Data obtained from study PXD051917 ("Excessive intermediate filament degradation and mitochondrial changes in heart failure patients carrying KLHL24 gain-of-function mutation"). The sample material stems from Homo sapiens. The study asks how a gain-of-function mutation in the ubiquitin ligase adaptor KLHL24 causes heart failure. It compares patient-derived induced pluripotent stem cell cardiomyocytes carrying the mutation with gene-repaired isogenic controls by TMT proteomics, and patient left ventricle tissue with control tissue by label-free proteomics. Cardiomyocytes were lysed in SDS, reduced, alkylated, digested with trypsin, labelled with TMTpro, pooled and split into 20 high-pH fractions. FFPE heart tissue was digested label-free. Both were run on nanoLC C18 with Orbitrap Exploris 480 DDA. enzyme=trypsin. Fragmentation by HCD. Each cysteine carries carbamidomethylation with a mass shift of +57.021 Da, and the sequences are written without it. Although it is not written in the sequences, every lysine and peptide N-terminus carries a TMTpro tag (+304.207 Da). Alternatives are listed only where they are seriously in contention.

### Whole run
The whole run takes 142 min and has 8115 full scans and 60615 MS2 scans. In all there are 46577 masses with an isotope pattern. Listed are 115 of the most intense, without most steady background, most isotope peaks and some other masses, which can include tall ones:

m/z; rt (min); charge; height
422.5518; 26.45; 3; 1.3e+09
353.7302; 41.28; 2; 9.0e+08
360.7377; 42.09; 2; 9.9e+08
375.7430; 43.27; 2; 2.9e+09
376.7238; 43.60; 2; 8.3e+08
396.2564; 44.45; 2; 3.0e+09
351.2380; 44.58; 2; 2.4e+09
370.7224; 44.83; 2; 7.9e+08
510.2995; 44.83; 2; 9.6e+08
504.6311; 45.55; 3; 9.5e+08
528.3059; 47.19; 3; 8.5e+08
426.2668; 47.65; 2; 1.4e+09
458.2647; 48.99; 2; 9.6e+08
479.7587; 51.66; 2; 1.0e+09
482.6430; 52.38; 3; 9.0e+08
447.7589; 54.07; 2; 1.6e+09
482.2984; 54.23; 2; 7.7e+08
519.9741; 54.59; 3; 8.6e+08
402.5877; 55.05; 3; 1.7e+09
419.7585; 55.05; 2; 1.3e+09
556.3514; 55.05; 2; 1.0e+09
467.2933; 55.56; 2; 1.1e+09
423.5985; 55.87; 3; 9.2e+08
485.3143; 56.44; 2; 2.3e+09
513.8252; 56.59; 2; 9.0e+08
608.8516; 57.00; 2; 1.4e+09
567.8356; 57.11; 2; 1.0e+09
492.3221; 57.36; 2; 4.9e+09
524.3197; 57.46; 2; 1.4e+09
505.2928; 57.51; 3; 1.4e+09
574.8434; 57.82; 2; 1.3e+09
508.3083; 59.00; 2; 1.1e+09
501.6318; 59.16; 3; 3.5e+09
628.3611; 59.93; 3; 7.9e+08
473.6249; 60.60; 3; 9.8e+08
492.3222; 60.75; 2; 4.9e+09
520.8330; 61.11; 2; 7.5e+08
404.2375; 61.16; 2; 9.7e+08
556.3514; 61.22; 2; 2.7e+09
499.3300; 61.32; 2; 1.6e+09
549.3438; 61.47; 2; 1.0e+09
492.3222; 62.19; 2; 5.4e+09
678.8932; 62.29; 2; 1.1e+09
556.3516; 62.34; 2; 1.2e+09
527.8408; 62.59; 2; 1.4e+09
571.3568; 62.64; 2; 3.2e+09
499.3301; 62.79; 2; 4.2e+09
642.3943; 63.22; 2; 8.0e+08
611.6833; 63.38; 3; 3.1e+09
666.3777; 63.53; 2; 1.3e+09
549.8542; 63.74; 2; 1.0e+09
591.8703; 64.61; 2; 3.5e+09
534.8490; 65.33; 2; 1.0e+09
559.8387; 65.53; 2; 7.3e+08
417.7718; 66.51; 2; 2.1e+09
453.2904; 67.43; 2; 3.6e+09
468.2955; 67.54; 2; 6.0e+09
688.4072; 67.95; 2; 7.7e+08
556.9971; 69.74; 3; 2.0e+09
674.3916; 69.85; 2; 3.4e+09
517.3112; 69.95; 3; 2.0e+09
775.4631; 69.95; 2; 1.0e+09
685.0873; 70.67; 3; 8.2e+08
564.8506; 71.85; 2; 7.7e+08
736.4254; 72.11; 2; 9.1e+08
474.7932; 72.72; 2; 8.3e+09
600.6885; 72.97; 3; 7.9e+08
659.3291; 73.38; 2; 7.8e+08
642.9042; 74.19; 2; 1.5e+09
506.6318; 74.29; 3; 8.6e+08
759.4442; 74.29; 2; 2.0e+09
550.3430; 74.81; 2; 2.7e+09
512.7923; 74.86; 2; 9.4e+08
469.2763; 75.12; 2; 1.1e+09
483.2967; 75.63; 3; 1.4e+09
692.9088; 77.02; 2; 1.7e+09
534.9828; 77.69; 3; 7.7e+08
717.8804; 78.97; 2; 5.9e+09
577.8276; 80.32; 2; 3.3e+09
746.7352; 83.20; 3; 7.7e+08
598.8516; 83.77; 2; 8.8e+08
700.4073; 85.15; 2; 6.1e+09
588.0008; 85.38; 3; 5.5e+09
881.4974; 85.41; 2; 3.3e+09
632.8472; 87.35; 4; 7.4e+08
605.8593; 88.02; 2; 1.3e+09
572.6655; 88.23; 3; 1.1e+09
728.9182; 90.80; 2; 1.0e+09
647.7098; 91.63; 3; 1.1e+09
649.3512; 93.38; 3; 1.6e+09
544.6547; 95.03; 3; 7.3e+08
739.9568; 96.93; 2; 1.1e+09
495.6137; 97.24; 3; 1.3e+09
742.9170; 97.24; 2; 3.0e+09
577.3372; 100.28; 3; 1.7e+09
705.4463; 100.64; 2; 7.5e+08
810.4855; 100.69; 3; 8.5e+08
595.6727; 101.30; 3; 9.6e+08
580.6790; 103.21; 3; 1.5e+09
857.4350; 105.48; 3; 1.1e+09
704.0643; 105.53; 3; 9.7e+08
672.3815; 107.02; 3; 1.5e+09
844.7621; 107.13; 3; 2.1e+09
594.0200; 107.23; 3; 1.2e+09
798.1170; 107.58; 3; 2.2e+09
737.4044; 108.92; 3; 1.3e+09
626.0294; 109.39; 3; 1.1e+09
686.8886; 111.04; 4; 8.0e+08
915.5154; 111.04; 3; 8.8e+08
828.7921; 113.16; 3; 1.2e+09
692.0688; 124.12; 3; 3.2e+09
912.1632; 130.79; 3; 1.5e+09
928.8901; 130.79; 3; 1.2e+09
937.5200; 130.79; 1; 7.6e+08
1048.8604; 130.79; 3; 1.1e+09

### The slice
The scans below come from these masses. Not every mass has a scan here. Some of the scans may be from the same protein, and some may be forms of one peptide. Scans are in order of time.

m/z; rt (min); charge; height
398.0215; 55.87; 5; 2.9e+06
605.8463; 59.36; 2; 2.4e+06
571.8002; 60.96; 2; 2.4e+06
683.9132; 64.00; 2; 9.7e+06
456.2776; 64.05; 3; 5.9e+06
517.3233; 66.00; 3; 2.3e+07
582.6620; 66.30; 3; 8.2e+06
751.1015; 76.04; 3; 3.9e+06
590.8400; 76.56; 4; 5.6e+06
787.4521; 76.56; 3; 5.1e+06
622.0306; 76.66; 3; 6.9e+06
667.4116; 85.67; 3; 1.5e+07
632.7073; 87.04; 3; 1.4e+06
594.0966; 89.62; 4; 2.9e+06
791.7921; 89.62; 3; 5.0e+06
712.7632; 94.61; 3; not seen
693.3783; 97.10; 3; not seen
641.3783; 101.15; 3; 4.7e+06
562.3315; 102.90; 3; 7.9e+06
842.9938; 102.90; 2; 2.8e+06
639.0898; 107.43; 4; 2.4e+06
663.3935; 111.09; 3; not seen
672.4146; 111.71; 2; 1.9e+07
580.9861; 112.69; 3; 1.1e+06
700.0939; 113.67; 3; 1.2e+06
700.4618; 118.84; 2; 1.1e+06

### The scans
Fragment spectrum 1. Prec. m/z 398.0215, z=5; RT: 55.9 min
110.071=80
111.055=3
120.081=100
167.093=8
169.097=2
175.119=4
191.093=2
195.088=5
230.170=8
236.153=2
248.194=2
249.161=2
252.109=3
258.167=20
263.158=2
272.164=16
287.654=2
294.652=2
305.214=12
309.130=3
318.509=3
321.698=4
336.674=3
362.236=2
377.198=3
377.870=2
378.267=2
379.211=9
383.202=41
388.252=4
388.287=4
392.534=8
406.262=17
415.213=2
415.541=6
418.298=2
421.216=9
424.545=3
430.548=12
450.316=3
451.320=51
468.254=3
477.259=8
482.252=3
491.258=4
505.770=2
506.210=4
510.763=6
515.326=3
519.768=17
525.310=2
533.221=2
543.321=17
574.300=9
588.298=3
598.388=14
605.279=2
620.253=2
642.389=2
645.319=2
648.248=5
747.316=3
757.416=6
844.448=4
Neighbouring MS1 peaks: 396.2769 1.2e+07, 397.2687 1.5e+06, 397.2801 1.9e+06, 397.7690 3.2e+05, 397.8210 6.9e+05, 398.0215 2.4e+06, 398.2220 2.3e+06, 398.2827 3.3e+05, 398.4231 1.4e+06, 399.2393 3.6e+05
Fragment ions: y1+ +K at 451.320, y2+ +F at 598.388, b1+ +T at 406.262, b2+ +H at 543.321, b2++ at 272.164, b3+ +V at 642.389, b3++ at 321.698, b4+ +D at 757.416, b4++ at 379.211, b5+ +S at 844.448, b6++ +H at 491.258, b7++ +G at 519.768, b8++ +H at 588.298, b8+++ at 392.534, b9++ +N at 645.319, b9+++ at 430.548, b2-H2O+ at 525.310, b2-H2O++ at 263.158, b6-H2O++ at 482.252, b7-H2O++ at 510.763, a1+ at 378.267, a2+ at 515.326, internal-HG-CO at 167.093, internal-HG at 195.088, internal-HN at 252.109, internal-GHN at 309.130, H immonium at 110.071, F immonium at 120.081, cleaved tag at 305.214
Candidate peptides:
- THVDSHGHNVFK | high, 99%
From: DNA replication licensing factor MCM2 (MCM2, P49736)

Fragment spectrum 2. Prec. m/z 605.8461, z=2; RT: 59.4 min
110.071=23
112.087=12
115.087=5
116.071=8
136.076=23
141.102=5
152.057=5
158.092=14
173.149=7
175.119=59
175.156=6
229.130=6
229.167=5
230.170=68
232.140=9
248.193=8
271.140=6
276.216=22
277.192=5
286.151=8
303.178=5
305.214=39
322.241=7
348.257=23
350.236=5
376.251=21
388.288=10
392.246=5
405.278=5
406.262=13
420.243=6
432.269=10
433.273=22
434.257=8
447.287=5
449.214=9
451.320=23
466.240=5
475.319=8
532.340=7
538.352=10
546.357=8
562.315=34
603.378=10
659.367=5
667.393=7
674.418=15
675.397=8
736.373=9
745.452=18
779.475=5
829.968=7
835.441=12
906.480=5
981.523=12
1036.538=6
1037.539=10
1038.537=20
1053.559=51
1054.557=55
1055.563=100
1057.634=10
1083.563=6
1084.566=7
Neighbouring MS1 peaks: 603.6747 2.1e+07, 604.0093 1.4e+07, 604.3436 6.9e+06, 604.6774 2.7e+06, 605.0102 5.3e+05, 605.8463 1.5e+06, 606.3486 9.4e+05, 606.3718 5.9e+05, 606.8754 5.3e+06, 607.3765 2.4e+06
Fragment ions: y1+ +R at 175.119, y3+ +GA at 303.178, y4+ +Y at 466.240, y8+ at 736.373, y9+ +V at 835.441, b1+ +A at 376.251, b2+ +V at 475.319, b3+ +G at 532.340, b4+ +A at 603.378, b5+ +A at 674.418, b6+ +A at 745.452, y1-NH3+ at 158.092, y2-NH3+ at 229.130, y3-NH3+ at 286.151, y4-NH3+ at 449.214, a1+ at 348.257, internal-GAAA at 271.140, R-NH3 immonium at 112.087, Y immonium at 136.076, cleaved tag at 305.214
Candidate peptides:
- AVGAAAYGAR | high, 99%
From: Headcase protein homolog (HECA, Q9UBI9)

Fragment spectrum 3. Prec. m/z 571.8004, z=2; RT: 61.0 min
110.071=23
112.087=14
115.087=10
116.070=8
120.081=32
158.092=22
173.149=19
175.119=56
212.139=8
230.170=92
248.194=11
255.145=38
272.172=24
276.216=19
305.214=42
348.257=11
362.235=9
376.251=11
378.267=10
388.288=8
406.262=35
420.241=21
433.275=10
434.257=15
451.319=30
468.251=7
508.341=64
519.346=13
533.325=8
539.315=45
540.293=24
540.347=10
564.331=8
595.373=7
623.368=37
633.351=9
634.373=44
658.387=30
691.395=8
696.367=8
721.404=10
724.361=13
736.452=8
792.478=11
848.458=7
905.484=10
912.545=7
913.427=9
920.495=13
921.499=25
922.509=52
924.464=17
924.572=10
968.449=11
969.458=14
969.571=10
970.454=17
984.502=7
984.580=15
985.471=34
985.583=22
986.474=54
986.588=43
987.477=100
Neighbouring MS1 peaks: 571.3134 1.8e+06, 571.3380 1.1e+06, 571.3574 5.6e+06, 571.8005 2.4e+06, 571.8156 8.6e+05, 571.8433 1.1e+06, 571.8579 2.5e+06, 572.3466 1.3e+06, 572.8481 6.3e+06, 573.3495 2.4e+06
Fragment ions: y1+ +R at 175.119, y2+ +P at 272.172, b1+ +A at 376.251, b3+ +TS at 564.331, b4+ +C at 724.361, y1-NH3+ at 158.092, y2-NH3+ at 255.145, a1+ at 348.257, a4+ at 696.367, R-NH3 immonium at 112.087, F immonium at 120.081, cleaved tag at 305.214
Candidate peptides:
- ATSCFPR | high, 98%
From: Nuclear mitotic apparatus protein 1 (NUMA1, Q14980)

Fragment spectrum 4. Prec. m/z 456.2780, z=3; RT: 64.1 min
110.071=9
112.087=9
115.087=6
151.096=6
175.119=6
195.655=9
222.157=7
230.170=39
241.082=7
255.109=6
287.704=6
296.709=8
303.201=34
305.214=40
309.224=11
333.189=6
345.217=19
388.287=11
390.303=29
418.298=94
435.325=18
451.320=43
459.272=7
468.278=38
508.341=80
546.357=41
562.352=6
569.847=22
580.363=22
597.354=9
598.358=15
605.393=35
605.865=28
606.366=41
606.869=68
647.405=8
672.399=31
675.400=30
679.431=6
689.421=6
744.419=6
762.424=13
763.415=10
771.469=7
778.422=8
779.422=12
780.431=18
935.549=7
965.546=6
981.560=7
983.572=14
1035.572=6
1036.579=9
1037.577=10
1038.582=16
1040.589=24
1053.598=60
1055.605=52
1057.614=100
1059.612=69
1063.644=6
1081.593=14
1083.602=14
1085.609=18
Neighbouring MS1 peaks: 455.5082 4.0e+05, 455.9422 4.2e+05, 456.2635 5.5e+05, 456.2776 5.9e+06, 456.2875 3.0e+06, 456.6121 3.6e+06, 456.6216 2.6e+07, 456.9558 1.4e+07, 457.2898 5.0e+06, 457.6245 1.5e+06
Fragment ions: y1+ +K at 451.320, y2+ +G at 508.341, y3+ +P at 605.393, y3++ at 303.201, b1+ +I at 418.298, b2+ +Q at 546.357, b3+ +E at 675.400, b4-H2O+ at 744.419, a1+ at 390.303, a3+ at 647.405, cleaved tag at 305.214
Candidate peptides:
- IQESPGK | high, 99%
From: DNA replication licensing factor MCM2 (MCM2, P49736)

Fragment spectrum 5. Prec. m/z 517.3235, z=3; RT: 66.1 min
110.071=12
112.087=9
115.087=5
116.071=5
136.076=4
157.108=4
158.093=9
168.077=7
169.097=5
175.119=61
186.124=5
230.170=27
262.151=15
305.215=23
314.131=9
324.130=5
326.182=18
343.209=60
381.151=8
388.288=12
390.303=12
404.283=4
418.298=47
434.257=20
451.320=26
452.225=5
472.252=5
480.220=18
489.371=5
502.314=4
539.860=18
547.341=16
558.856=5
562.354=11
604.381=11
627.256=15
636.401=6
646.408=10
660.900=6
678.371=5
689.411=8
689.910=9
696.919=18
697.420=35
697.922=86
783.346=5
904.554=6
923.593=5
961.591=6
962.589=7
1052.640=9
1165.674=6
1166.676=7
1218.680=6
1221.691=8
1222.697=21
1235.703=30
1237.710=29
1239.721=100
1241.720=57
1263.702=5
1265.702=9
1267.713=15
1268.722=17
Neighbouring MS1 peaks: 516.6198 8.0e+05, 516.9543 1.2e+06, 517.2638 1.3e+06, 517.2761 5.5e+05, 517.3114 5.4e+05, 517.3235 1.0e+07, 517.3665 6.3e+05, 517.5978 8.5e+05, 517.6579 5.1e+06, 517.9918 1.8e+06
Fragment ions: y1+ +R at 175.119, y3+ +PA at 343.209, y4+ +E at 472.252, y5+ +K at 904.554, y6++ +V at 502.314, y7++ +L at 558.856, b1+ +E at 434.257, b2+ +L at 547.341, b3+ +V at 646.408, b4++ +K at 539.860, b5++ +E at 604.381, y1-H2O+ at 157.108, y1-NH3+ at 158.093, y3-NH3+ at 326.182, R-NH3 immonium at 112.087, cleaved tag at 305.215
Candidate peptides:
- ELVKEPAR | high, 99%
From: Nuclear mitotic apparatus protein 1 (NUMA1, Q14980)

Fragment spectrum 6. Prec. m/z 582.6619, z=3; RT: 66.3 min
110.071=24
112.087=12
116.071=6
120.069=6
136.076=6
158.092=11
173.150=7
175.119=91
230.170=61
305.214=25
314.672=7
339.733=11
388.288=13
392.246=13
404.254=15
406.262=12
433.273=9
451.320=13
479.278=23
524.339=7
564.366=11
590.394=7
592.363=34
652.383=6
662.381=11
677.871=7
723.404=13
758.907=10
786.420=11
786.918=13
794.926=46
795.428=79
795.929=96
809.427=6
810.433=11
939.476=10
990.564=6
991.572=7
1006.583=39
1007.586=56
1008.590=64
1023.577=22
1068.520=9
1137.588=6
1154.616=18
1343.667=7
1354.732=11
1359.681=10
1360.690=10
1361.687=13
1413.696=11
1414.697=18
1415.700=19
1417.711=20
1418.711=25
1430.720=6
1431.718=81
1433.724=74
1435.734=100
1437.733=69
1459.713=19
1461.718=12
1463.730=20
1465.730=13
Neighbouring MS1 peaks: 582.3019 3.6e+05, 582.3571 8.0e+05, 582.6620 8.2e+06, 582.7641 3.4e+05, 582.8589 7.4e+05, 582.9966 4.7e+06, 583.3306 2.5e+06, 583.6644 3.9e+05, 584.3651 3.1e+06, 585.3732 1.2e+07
Fragment ions: y1+ +R at 175.119, y3++ +AK at 339.733, y4++ +E at 404.254, y6+ +SE at 1023.577, y7+ +M at 1154.616, y9+ +SL at 1354.732, y9++ at 677.871, b1+ +S at 392.246, b2+ +S at 479.278, b3+ +L at 592.363, b4+ +M at 723.404, b5+ +S at 810.433, b6+ +E at 939.476, b7+ +E at 1068.520, y1-NH3+ at 158.092, y2-NH3+ at 590.394, y7-NH3+ at 1137.588, a3+ at 564.366, R-NH3 immonium at 112.087, cleaved tag at 305.214
Candidate peptides:
- SSLMSEEAKR | high, 99%
From: Syntaxin-8 (STX8, Q9UNK0)

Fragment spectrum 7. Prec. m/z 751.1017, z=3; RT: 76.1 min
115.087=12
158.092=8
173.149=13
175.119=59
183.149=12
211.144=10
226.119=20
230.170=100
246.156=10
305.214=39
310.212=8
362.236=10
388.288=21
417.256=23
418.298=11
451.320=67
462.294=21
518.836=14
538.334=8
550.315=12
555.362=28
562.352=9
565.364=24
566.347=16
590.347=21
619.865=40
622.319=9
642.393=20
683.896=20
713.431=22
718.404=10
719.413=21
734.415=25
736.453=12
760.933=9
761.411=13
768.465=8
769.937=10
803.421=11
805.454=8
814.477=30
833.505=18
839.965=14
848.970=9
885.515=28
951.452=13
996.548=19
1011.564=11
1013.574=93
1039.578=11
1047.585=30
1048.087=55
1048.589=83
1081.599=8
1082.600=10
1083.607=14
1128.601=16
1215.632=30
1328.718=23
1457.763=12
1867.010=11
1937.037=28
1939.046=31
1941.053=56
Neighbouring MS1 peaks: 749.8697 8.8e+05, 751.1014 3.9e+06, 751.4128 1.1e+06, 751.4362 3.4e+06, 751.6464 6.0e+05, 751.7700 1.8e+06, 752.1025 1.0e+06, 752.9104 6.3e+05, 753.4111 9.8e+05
Fragment ions: y1+ +R at 175.119, y2+ +A at 246.156, y5+ +PIV at 555.362, y6+ +S at 642.393, y7+ +A at 713.431, y8+ +T at 814.477, y9+ +A at 885.515, y10+ +Q at 1013.574, y11+ +D at 1128.601, y12+ +S at 1215.632, y13+ +L at 1328.718, y14+ +E at 1457.763, b1+ +G at 362.236, b3++ +KE at 462.294, b4++ +L at 518.836, b5++ +S at 562.352, b6++ +D at 619.865, b7++ +Q at 683.896, b8++ +A at 719.413, b9++ +T at 769.937, b10++ +A at 805.454, b11++ +S at 848.970, y1-NH3+ at 158.092, y5-NH3+ at 538.334, y10-NH3+ at 996.548, b9-H2O++ at 760.933, b11-H2O++ at 839.965, internal-PI-CO at 183.149, internal-PI at 211.144, internal-PIV at 310.212, cleaved tag at 305.214
Candidate peptides:
- GKELSDQATASPIVAR | high, 99%
From: WD repeat-containing protein 44 (WDR44, Q5JSH3)
Looks chimeric with: TGSPGGPGVSGGSPAGGAGGGSSGLPPSTK (4+, m/z 751.65): y1+ at 451.320, b3+ at 550.315, y4+ at 736.453, b6+ at 761.411, y5+ at 833.505

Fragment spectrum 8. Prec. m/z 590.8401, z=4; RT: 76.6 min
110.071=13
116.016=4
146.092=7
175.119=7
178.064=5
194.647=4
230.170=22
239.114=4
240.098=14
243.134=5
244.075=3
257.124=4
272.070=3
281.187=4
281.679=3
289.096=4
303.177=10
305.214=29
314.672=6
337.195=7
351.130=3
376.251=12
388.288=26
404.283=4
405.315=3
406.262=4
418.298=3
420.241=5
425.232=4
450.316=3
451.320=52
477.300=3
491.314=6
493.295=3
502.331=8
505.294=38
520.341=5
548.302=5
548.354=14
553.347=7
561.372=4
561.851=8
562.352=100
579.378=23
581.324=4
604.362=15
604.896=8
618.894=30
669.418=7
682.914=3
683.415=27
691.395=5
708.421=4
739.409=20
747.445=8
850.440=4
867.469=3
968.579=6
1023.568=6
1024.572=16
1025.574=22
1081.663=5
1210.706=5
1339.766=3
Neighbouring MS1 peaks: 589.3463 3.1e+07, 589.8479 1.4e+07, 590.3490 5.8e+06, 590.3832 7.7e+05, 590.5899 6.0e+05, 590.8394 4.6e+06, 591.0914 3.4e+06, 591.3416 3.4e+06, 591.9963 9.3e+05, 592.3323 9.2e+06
Fragment ions: y1+ +K at 451.320, y2+ +Q at 579.378, y3+ +C at 739.409, y4+ +Q at 867.469, b1+ +A at 376.251, b2+ +E at 505.294, b3+ +V at 604.362, b4+ +S at 691.395, b5++ +K at 562.352, b6++ +L at 618.894, b7++ +E at 683.415, b8++ +Q at 747.445, y2-H2O+ at 561.372, y2-NH3++ at 281.679, y4-NH3+ at 850.440, b5-H2O++ at 553.347, a2+ at 477.300, internal-LE at 243.134, internal-QQ at 257.124, internal-QC at 289.096, internal-SK-H2O at 502.331, internal-SK at 520.341, cleaved tag at 305.214
Candidate peptides:
- AEVSKLEQQCQK | high, 99%
From: Nuclear mitotic apparatus protein 1 (NUMA1, Q14980)

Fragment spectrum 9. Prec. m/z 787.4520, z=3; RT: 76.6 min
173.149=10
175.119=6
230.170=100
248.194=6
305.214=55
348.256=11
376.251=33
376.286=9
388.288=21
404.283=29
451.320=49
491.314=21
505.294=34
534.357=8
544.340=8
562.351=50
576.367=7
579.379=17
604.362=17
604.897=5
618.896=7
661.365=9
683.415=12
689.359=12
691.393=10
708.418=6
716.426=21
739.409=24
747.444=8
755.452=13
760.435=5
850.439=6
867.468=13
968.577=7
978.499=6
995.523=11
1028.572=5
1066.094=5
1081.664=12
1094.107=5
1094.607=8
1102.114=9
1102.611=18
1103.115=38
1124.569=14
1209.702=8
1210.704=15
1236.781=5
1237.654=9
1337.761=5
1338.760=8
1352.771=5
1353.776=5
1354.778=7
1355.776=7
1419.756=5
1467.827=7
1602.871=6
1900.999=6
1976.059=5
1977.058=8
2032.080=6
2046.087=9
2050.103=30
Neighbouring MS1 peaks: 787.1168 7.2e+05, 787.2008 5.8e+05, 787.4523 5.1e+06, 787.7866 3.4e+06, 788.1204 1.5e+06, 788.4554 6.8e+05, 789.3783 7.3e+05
Same neutral mass as scan 8, in a different charge state and at about the same time. Shared peaks include scan 8's b5++, b6++, b7++, b8++, y1+, y2+, y3+ and y4+.
Fragment ions: y1+ +K at 451.320, y2+ +Q at 579.379, y3+ +C at 739.409, y4+ +Q at 867.468, y5+ +Q at 995.523, y6+ +E at 1124.569, y7+ +L at 1237.654, b1+ +A at 376.251, b2+ +E at 505.294, b3+ +V at 604.362, b4+ +S at 691.393, b5++ +K at 562.351, b6+ +L at 1236.781, b6++ at 618.896, b7++ +E at 683.415, b8++ +Q at 747.444, y4-NH3+ at 850.439, y5-NH3+ at 978.499, a1+ at 348.256, a3+ at 576.367, cleaved tag at 305.214
Candidate peptides:
- AEVSKLEQQCQK | high, 99%
From: Nuclear mitotic apparatus protein 1 (NUMA1, Q14980)

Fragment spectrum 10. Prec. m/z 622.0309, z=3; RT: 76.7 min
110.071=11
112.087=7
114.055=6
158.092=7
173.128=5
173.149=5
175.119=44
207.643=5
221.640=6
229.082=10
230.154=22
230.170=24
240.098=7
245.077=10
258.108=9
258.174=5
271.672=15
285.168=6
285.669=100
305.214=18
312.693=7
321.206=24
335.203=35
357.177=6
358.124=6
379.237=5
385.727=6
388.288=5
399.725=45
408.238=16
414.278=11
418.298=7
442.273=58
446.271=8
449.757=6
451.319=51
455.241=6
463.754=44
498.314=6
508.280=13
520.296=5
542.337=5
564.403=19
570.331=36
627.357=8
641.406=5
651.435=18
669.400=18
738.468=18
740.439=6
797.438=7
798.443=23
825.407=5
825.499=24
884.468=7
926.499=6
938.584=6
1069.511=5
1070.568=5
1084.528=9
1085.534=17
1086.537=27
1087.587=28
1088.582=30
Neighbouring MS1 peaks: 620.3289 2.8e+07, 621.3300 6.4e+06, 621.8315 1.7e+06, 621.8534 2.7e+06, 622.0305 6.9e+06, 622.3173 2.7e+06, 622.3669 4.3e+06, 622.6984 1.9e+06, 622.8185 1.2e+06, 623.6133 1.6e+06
Fragment ions: y1+ +K at 451.319, y2+ +L at 564.403, y3+ +S at 651.435, y4+ +S at 738.468, y5+ +S at 825.499, y6+ +L at 938.584, b1+ +H at 442.273, b1++ at 221.640, b2+ +Q at 570.331, b2++ at 285.669, b3+ +V at 669.400, b3++ at 335.203, b4+ +E at 798.443, b4++ at 399.725, b5+ +Q at 926.499, b5++ at 463.754, b6++ +L at 520.296, b5-NH3++ at 455.241, a1+ at 414.278, a2+ at 542.337, a3+ at 641.406, internal-EQ-H2O at 240.098, internal-EQ at 258.108, internal-QVE at 357.177, H immonium at 110.071, cleaved tag at 305.214
Candidate peptides:
- HQVEQLSSSLK | high, 99%
From: Nuclear mitotic apparatus protein 1 (NUMA1, Q14980)
Looks chimeric with: LYSESLAR (2+, m/z 621.85): y1+ at 175.119, y4+ at 446.271, b4+ at 797.438, y7+ at 825.407, b5+ at 884.468

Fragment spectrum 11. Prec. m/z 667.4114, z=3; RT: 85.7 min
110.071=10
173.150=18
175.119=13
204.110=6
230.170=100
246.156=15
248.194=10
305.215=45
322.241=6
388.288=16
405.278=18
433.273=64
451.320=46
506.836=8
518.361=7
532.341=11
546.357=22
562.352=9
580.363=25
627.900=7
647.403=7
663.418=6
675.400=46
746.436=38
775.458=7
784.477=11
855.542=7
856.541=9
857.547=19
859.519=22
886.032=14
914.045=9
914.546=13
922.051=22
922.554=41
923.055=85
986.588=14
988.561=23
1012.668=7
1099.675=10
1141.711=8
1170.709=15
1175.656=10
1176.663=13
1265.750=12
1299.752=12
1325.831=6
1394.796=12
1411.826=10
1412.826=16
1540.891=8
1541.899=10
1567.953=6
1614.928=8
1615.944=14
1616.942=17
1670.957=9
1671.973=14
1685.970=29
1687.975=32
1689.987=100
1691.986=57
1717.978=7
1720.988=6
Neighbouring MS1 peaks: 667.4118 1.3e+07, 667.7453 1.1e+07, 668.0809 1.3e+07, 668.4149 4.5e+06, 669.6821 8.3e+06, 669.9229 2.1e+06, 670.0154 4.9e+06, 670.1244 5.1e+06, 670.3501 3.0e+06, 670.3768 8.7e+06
Fragment ions: y1+ +K at 451.320, y2+ +E at 580.363, y3+ +K at 1012.668, y3++ at 506.836, y4+ +E at 1141.711, y5++ +L at 627.900, y6+ +A at 1325.831, y6++ at 663.418, y8+ +LE at 1567.953, y8++ at 784.477, b1+ +Q at 433.273, b2+ +L at 546.357, b3+ +E at 675.400, b4+ +A at 746.436, b5+ +L at 859.519, b6+ +E at 988.561, b8++ +KE at 775.458, y2-H2O+ at 562.352, a1+ at 405.278, a2+ at 518.361, a3+ at 647.403, cleaved tag at 305.215
Candidate peptides:
- QLEALEKEK | high, 99%
From: Nuclear mitotic apparatus protein 1 (NUMA1, Q14980)

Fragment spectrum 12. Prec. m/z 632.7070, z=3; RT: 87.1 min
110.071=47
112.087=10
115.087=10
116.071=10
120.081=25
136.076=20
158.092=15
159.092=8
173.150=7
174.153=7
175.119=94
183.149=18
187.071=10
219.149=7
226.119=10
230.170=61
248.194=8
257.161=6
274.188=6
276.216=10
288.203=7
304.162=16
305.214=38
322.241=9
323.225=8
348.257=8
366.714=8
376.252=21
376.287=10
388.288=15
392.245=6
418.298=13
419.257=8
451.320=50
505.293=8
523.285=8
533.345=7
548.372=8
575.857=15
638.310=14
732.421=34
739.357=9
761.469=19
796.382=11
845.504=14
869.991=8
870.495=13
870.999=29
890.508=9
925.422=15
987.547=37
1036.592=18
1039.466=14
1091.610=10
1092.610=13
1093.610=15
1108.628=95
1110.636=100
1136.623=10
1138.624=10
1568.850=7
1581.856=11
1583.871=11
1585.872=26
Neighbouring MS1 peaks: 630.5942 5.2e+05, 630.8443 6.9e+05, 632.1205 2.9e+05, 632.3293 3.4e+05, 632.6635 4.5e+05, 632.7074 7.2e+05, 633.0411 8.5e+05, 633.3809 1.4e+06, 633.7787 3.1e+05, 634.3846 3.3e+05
Fragment ions: y1+ +R at 175.119, y2+ +E at 304.162, y9+ at 987.547, b6++ at 575.857, y1-NH3+ at 158.092, R-NH3 immonium at 112.087, cleaved tag at 305.214
Candidate peptides:
- KGDGIALLSEER | fairly high, 90%
From: SH3 domain-binding protein 4 (SH3BP4, Q9P0V3)

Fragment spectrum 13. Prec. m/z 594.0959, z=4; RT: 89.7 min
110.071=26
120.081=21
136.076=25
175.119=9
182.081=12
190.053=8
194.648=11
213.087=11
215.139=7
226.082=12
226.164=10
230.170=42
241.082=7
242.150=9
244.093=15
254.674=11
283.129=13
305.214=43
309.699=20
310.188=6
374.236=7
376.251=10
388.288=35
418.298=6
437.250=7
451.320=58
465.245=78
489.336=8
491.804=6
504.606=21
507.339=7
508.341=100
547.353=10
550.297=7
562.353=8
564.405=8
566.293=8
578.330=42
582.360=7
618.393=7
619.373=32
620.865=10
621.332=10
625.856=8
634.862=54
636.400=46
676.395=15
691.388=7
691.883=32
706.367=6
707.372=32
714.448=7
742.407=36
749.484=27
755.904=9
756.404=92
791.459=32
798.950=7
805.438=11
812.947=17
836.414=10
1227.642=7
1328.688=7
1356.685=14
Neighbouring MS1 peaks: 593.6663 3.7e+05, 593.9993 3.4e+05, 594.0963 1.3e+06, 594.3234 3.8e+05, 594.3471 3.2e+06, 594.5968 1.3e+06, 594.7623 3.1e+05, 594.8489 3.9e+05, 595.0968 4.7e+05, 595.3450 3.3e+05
Fragment ions: y1+ +K at 451.320, y1++ at 226.164, y2+ +G at 508.341, y2++ at 254.674, y3+ +Q at 636.400, y4+ +L at 749.484, b1+ +C at 465.245, b2+ +L at 578.330, b3+ +E at 707.372, b4+ +E at 836.414, b5++ +K at 634.862, b6++ +N at 691.883, b7++ +E at 756.404, b8++ +I at 812.947, y3-H2O+ at 618.393, y3-NH3+ at 619.373, y3-NH3++ at 310.188, b5-H2O++ at 625.856, a1+ at 437.250, internal-NE-H2O at 226.082, internal-LQ at 242.150, internal-NE at 244.093, internal-KN at 547.353, internal-EK at 562.353, internal-EKN at 676.395, internal-EEKN at 805.438, cleaved tag at 305.214
Candidate peptides:
- CLEEKNEILQGK | high, 99%
From: Nuclear mitotic apparatus protein 1 (NUMA1, Q14980)

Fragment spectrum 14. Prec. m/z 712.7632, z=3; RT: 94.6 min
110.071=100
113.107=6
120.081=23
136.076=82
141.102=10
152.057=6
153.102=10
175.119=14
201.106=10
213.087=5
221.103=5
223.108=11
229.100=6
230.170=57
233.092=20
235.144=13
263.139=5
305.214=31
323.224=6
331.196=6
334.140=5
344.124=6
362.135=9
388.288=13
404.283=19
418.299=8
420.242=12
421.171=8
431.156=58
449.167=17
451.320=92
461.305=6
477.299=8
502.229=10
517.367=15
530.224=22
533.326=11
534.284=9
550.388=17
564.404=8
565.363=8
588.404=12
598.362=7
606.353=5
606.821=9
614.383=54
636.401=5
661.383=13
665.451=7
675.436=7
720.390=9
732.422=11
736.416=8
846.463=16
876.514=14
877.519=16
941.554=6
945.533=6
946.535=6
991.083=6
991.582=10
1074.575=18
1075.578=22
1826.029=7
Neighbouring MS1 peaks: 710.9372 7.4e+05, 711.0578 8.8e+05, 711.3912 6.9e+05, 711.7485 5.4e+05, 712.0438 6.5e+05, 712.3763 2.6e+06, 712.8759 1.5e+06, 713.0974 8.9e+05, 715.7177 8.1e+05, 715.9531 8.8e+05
Fragment ions: y1+ +K at 451.320, y2+ +L at 564.404, y3+ +T at 665.451, y5+ +FE at 941.554, b3++ +KSE at 477.299, b5++ +LE at 598.362, b7++ +FE at 736.416, F immonium at 120.081, cleaved tag at 305.214
Candidate peptides:
- KSELEFETLK | high, 99%
From: WD repeat-containing protein 44 (WDR44, Q5JSH3)

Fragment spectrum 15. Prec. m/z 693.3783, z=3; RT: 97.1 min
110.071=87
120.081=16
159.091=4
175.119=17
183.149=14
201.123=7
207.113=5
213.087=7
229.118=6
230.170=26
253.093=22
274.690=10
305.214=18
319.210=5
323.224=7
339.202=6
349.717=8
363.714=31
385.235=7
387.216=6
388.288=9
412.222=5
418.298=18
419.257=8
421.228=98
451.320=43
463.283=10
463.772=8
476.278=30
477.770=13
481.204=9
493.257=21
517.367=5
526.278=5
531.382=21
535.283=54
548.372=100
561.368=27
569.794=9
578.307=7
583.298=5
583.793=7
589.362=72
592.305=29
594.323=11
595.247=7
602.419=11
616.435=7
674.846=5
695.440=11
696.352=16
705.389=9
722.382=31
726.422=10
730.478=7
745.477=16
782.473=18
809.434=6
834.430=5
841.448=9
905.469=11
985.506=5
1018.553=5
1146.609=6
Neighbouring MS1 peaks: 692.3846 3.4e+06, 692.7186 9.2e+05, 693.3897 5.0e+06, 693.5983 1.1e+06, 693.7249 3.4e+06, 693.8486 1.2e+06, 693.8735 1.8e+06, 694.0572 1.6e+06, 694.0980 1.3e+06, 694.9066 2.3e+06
Fragment ions: y1+ +R at 175.119, y7+ at 705.389, y8+ +E at 834.430, y9+ +A at 905.469, y10+ +I at 1018.553, y11+ +Q at 1146.609, b2+ +AS at 463.283, b3+ +M at 594.323, b4+ +Q at 722.382, cleaved tag at 305.214
Candidate peptides:
- ASMQPIQIAEGTGITTR | fairly high, 90%
From: Nuclear mitotic apparatus protein 1 (NUMA1, Q14980)
Looks chimeric with: NGIHDLDNISFPK (3+, m/z 693.39): y1+ at 451.320, b2+ at 476.278, y2+ at 548.372, b3+ at 589.362, y3+ at 695.440, b4+ at 726.422, y4+ at 782.473, b5+ at 841.448

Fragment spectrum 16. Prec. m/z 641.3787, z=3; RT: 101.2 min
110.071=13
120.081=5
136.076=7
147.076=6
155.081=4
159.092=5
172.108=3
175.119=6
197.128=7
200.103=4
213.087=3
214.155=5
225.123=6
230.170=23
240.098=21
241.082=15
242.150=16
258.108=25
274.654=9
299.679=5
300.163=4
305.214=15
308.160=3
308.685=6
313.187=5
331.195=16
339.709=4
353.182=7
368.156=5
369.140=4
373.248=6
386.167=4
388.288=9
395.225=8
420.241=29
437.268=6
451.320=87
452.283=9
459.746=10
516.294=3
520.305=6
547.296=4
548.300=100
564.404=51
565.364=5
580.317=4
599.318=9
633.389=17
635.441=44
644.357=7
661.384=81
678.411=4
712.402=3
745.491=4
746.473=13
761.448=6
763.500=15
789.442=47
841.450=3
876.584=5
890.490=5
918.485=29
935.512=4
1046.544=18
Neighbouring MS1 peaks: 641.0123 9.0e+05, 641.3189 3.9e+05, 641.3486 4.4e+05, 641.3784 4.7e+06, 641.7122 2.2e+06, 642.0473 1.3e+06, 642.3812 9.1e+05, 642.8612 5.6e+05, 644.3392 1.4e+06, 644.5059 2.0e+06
Fragment ions: y1+ +K at 451.320, y2+ +L at 564.404, y3+ +A at 635.441, y4+ +Q at 763.500, y5+ +L at 876.584, b1+ +D at 420.241, b2+ +Q at 548.300, b3+ +L at 661.384, b4+ +Q at 789.442, b5+ +E at 918.485, b6+ +Q at 1046.544, y4-H2O+ at 745.491, y4-NH3+ at 746.473, b3-NH3+ at 644.357, a2+ at 520.305, a3+ at 633.389, a4+ at 761.448, a5+ at 890.490, internal-QA-CO at 172.108, internal-QA at 200.103, internal-QL-CO at 214.155, internal-QE-H2O at 240.098, internal-QL at 242.150, internal-QE at 258.108, internal-LQA at 313.187, internal-QEQ-H2O at 368.156, internal-QEQ at 386.167, cleaved tag at 305.214
Candidate peptides:
- DQLQEQLQALK | high, 99%
From: Nuclear mitotic apparatus protein 1 (NUMA1, Q14980)

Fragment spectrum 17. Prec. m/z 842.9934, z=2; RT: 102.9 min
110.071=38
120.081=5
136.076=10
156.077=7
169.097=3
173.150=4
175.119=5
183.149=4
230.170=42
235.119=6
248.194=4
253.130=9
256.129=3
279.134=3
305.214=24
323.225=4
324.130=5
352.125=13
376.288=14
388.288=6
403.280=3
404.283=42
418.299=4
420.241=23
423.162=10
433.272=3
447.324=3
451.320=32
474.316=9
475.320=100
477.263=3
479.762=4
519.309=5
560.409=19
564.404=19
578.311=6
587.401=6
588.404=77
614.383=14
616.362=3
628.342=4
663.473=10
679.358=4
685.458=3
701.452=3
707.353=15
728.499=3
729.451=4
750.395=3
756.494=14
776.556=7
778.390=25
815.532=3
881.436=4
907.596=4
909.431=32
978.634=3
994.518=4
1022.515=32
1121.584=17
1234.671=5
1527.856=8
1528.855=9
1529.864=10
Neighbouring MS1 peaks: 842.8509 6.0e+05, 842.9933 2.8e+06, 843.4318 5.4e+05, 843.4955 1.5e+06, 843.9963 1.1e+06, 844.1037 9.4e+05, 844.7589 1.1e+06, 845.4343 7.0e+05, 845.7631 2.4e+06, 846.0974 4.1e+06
Fragment ions: y1+ +K at 451.320, y2+ +L at 564.404, y3+ +V at 663.473, y4+ +L at 776.556, y5+ +M at 907.596, y6+ +A at 978.634, b1+ +D at 420.241, b2+ +G at 477.263, b3+ +T at 578.311, b4+ +E at 707.353, b5+ +A at 778.390, b6+ +M at 909.431, b7+ +L at 1022.515, b8+ +V at 1121.584, b9+ +L at 1234.671, a4+ at 679.358, a5+ at 750.395, a6+ at 881.436, a7+ at 994.518, cleaved tag at 305.214
Candidate peptides:
- DGTEAMLVLK | high, 99%
From: GPI-anchor transamidase component PIGU (PIGU, Q9H490)

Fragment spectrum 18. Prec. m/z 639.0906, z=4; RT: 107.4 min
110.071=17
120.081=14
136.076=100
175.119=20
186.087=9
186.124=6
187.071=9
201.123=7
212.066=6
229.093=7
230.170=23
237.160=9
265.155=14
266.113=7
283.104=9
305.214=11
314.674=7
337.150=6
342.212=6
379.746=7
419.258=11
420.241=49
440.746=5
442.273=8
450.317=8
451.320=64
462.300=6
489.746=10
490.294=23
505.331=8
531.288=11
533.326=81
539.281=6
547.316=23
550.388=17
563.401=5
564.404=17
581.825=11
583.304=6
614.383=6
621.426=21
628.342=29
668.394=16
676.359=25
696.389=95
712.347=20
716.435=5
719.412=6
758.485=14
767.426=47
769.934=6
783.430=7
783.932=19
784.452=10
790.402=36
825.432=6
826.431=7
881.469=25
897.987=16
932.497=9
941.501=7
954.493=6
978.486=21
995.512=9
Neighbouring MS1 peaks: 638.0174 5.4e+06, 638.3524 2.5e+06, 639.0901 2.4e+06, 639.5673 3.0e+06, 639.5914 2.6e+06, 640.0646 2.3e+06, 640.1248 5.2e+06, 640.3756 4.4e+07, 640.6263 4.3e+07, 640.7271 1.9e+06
Fragment ions: y1+ +K at 451.320, y2+ +V at 550.388, y3+ +A at 621.426, y4+ +H at 758.485, y4++ at 379.746, b2+ +GG at 419.258, b3+ +A at 490.294, b4+ +G at 547.316, b5+ +E at 676.359, b6+ +N at 790.402, y15-NH3++ at 995.512, a3+ at 462.300, internal-GAG at 186.087, H immonium at 110.071, F immonium at 120.081, cleaved tag at 305.214
Candidate peptides:
- GGAGENLENTMAAFQHAVK | high, 99%
From: Lysophospholipase D GDPD1 (GDPD1, Q8N9F7)

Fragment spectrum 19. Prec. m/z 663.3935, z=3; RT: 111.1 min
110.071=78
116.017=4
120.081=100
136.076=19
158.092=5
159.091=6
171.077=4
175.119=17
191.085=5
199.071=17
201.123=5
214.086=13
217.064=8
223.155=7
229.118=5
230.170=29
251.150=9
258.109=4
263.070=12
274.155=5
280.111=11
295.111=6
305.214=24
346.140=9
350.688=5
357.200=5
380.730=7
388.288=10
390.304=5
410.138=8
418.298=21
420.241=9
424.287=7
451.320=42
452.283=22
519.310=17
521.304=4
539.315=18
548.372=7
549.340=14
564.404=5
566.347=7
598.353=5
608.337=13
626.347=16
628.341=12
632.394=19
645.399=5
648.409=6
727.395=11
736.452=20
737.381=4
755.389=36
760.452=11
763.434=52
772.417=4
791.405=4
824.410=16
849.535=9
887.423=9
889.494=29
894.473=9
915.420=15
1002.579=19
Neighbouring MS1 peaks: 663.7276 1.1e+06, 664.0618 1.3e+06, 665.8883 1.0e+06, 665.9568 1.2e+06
Fragment ions: y1+ +K at 451.320, y2+ +D at 566.347, y4+ +GL at 736.452, y5+ +L at 849.535, b1+ +D at 420.241, b2+ +V at 519.310, b3+ +I at 632.394, b4+ +Q at 760.452, b5+ +E at 889.494, b6+ +L at 1002.579, H immonium at 110.071, cleaved tag at 305.214
Candidate peptides:
- DVIQELHLGLDK | high, 99%
From: SH3 domain-binding protein 4 (SH3BP4, Q9P0V3)

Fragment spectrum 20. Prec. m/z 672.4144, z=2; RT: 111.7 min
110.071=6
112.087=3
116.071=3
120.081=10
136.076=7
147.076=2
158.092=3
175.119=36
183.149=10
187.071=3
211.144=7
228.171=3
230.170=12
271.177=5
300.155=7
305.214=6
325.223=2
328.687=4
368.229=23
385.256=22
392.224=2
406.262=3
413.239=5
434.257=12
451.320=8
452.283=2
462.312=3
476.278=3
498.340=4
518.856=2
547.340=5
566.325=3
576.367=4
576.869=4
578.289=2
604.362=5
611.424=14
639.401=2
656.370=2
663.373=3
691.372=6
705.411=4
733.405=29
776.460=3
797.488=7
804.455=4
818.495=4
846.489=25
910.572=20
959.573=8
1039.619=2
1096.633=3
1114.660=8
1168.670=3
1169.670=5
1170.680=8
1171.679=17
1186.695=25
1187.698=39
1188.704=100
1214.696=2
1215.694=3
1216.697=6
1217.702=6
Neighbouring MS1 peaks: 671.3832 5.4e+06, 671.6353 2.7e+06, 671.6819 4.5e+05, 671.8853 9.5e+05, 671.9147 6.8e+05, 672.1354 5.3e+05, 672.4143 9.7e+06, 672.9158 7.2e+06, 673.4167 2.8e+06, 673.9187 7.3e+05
Fragment ions: y1+ +R at 175.119, y3+ +PL at 385.256, y4+ +I at 498.340, y5+ +L at 611.424, y7+ +GE at 797.488, y8+ +L at 910.572, b1+ +E at 434.257, b2+ +L at 547.340, b3+ +G at 604.362, b4+ +E at 733.405, b5+ +L at 846.489, b6+ +I at 959.573, y1-NH3+ at 158.092, y2-NH3+ at 271.177, y3-NH3+ at 368.229, a1+ at 406.262, a3+ at 576.367, a4+ at 705.411, a5+ at 818.495, internal-LGE at 300.155, internal-LGEL at 413.239, R-NH3 immonium at 112.087, cleaved tag at 305.214
Candidate peptides:
- ELGELIPLR | high, 99%
From: Nuclear mitotic apparatus protein 1 (NUMA1, Q14980)

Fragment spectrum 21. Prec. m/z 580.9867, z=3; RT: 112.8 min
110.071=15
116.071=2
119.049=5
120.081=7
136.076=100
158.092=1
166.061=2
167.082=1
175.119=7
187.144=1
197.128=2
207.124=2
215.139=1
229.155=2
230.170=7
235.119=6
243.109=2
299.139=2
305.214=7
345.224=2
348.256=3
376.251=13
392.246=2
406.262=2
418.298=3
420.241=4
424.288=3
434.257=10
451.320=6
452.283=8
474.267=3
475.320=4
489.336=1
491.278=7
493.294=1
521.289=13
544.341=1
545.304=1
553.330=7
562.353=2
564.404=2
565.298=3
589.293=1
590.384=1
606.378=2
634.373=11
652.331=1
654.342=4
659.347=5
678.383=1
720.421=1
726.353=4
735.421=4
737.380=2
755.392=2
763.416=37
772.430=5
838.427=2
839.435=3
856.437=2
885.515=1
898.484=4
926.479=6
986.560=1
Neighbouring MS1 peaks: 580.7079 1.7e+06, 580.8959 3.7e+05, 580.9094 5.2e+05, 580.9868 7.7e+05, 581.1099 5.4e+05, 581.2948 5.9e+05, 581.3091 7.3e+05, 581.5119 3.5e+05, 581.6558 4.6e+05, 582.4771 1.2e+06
Fragment ions: y1+ +R at 175.119, y4+ +QLE at 545.304, y5+ +N at 659.347, y6+ +L at 772.430, y7+ +L at 885.515, y8+ +T at 986.560, b1+ +D at 420.241, b2+ +A at 491.278, b3+ +Y at 654.342, b4+ +T at 755.392, b5+ +T at 856.437, y1-NH3+ at 158.092, y7-H2O++ at 434.257, b4-H2O+ at 737.380, b5-H2O+ at 838.427, a1+ at 392.246, internal-TL-CO at 187.144, internal-TL-H2O at 197.128, internal-TL at 215.139, internal-NQ at 243.109, Y immonium at 136.076, cleaved tag at 305.214
Candidate peptides:
- DAYTTLLNQLER | high, 99%
From: Probable ATP-dependent RNA helicase DDX60 (DDX60, Q8IY21)

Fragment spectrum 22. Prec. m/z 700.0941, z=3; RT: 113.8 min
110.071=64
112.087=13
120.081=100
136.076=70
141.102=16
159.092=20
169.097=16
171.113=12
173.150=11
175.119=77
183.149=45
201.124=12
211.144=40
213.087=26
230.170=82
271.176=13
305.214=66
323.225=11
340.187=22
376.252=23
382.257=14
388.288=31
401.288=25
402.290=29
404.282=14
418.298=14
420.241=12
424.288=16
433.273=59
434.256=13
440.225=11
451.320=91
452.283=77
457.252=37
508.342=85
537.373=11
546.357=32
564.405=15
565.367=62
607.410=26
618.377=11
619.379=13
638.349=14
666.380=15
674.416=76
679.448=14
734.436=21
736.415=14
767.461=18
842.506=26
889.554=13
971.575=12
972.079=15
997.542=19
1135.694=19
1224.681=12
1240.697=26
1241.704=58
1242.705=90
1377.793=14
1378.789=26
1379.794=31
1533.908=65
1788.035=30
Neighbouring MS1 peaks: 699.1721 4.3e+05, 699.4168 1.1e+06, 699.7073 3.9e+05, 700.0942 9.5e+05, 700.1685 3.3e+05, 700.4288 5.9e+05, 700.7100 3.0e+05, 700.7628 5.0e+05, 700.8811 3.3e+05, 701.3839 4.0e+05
Fragment ions: y1+ +R at 175.119, y4+ +PQG at 457.252, y5+ +K at 889.554, y7+ +FV at 1135.694, y11+ at 1533.908, y11++ at 767.461, b1+ +F at 452.283, b2+ +I at 565.367, y4-NH3+ at 440.225, a1+ at 424.288, a2+ at 537.373, internal-FVK at 679.448, R-NH3 immonium at 112.087, F immonium at 120.081, cleaved tag at 305.214
Candidate peptides:
- FIPTSIFVKPQGR | high, 99%
From: Trafficking protein particle complex subunit 11 (TRAPPC11, Q7Z392)

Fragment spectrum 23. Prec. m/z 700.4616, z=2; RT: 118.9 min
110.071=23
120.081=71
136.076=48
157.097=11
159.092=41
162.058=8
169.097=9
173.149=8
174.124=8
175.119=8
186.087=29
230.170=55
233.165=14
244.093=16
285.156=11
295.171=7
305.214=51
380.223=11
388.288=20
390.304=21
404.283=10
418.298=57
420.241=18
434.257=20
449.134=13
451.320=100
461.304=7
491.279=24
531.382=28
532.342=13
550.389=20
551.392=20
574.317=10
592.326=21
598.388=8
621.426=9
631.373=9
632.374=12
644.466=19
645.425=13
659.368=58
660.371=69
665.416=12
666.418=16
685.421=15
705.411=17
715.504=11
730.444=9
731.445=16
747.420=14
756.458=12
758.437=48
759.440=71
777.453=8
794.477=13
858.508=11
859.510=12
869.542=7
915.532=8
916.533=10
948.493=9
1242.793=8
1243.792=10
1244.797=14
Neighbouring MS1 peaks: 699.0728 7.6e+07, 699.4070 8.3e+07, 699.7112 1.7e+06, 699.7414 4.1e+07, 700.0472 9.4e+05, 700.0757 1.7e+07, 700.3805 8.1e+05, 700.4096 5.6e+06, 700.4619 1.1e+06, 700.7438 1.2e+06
Fragment ions: y1+ +K at 451.320, y2+ +F at 598.388, y3+ +S at 685.421, y4+ +A at 756.458, y5+ +L at 869.542, b1+ +L at 418.298, b2+ +L at 531.382, b3+ +L at 644.466, b4+ +A at 715.504, a1+ at 390.304, F immonium at 120.081, cleaved tag at 305.214
Candidate peptides:
- LLLASFK | high, 99%
From: Syntaxin-8 (STX8, Q9UNK0)

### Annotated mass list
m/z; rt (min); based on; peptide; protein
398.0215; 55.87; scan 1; THVDSHGHNVFK; MCM2
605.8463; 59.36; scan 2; AVGAAAYGAR; HECA
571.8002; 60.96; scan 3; ATSCFPR; NUMA1
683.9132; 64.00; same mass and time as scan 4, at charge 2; IQESPGK; MCM2
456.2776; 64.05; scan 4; IQESPGK; MCM2
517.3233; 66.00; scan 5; ELVKEPAR; NUMA1
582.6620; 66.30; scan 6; SSLMSEEAKR; STX8
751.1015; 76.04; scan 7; GKELSDQATASPIVAR; WDR44
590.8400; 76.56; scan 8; AEVSKLEQQCQK; NUMA1
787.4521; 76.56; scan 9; AEVSKLEQQCQK; NUMA1
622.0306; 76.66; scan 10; HQVEQLSSSLK; NUMA1
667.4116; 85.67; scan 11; QLEALEKEK; NUMA1
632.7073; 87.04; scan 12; KGDGIALLSEER; SH3BP4
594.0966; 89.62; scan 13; CLEEKNEILQGK; NUMA1
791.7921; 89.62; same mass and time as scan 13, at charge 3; CLEEKNEILQGK; NUMA1
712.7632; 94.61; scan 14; KSELEFETLK; WDR44
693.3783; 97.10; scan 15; ASMQPIQIAEGTGITTR; NUMA1
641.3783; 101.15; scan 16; DQLQEQLQALK; NUMA1
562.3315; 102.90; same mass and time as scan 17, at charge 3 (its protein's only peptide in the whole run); DGTEAMLVLK; PIGU (rests on one peptide)
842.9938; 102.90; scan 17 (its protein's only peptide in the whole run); DGTEAMLVLK; PIGU (rests on one peptide)
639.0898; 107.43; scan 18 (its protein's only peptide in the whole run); GGAGENLENTMAAFQHAVK; GDPD1 (rests on one peptide)
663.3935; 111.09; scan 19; DVIQELHLGLDK; SH3BP4
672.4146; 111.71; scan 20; ELGELIPLR; NUMA1
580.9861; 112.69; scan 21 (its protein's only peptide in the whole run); DAYTTLLNQLER; DDX60 (rests on one peptide)
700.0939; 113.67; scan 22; FIPTSIFVKPQGR; TRAPPC11
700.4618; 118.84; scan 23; LLLASFK; STX8

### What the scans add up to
- Scans 1 and 4: 2 peptides of DNA replication licensing factor MCM2 (MCM2, P49736). These scans cover residues 205-216 and 378-384 of its 904 residues.
- Scans 3, 5, 8, 9, 10, 11, 13, 15, 16 and 20: 9 peptides of Nuclear mitotic apparatus protein 1 (NUMA1, Q14980). These scans cover residues 375-386, 551-561, 605-613, 698-708, 936-943, 1127-1138, 1405-1413, 1968-1984 and 2006-2012 of its 2115 residues.
- Scans 6 and 23: 2 peptides of Syntaxin-8 (STX8, Q9UNK0). These scans cover residues 92-98 and 109-118 of its 236 residues.
- Scans 7 and 14: 2 peptides of WD repeat-containing protein 44 (WDR44, Q5JSH3). These scans cover residues 86-101 and 261-270 of its 913 residues.
- Scans 12 and 19: 2 peptides of SH3 domain-binding protein 4 (SH3BP4, Q9P0V3). These scans cover residues 679-690 and 912-923 of its 963 residues.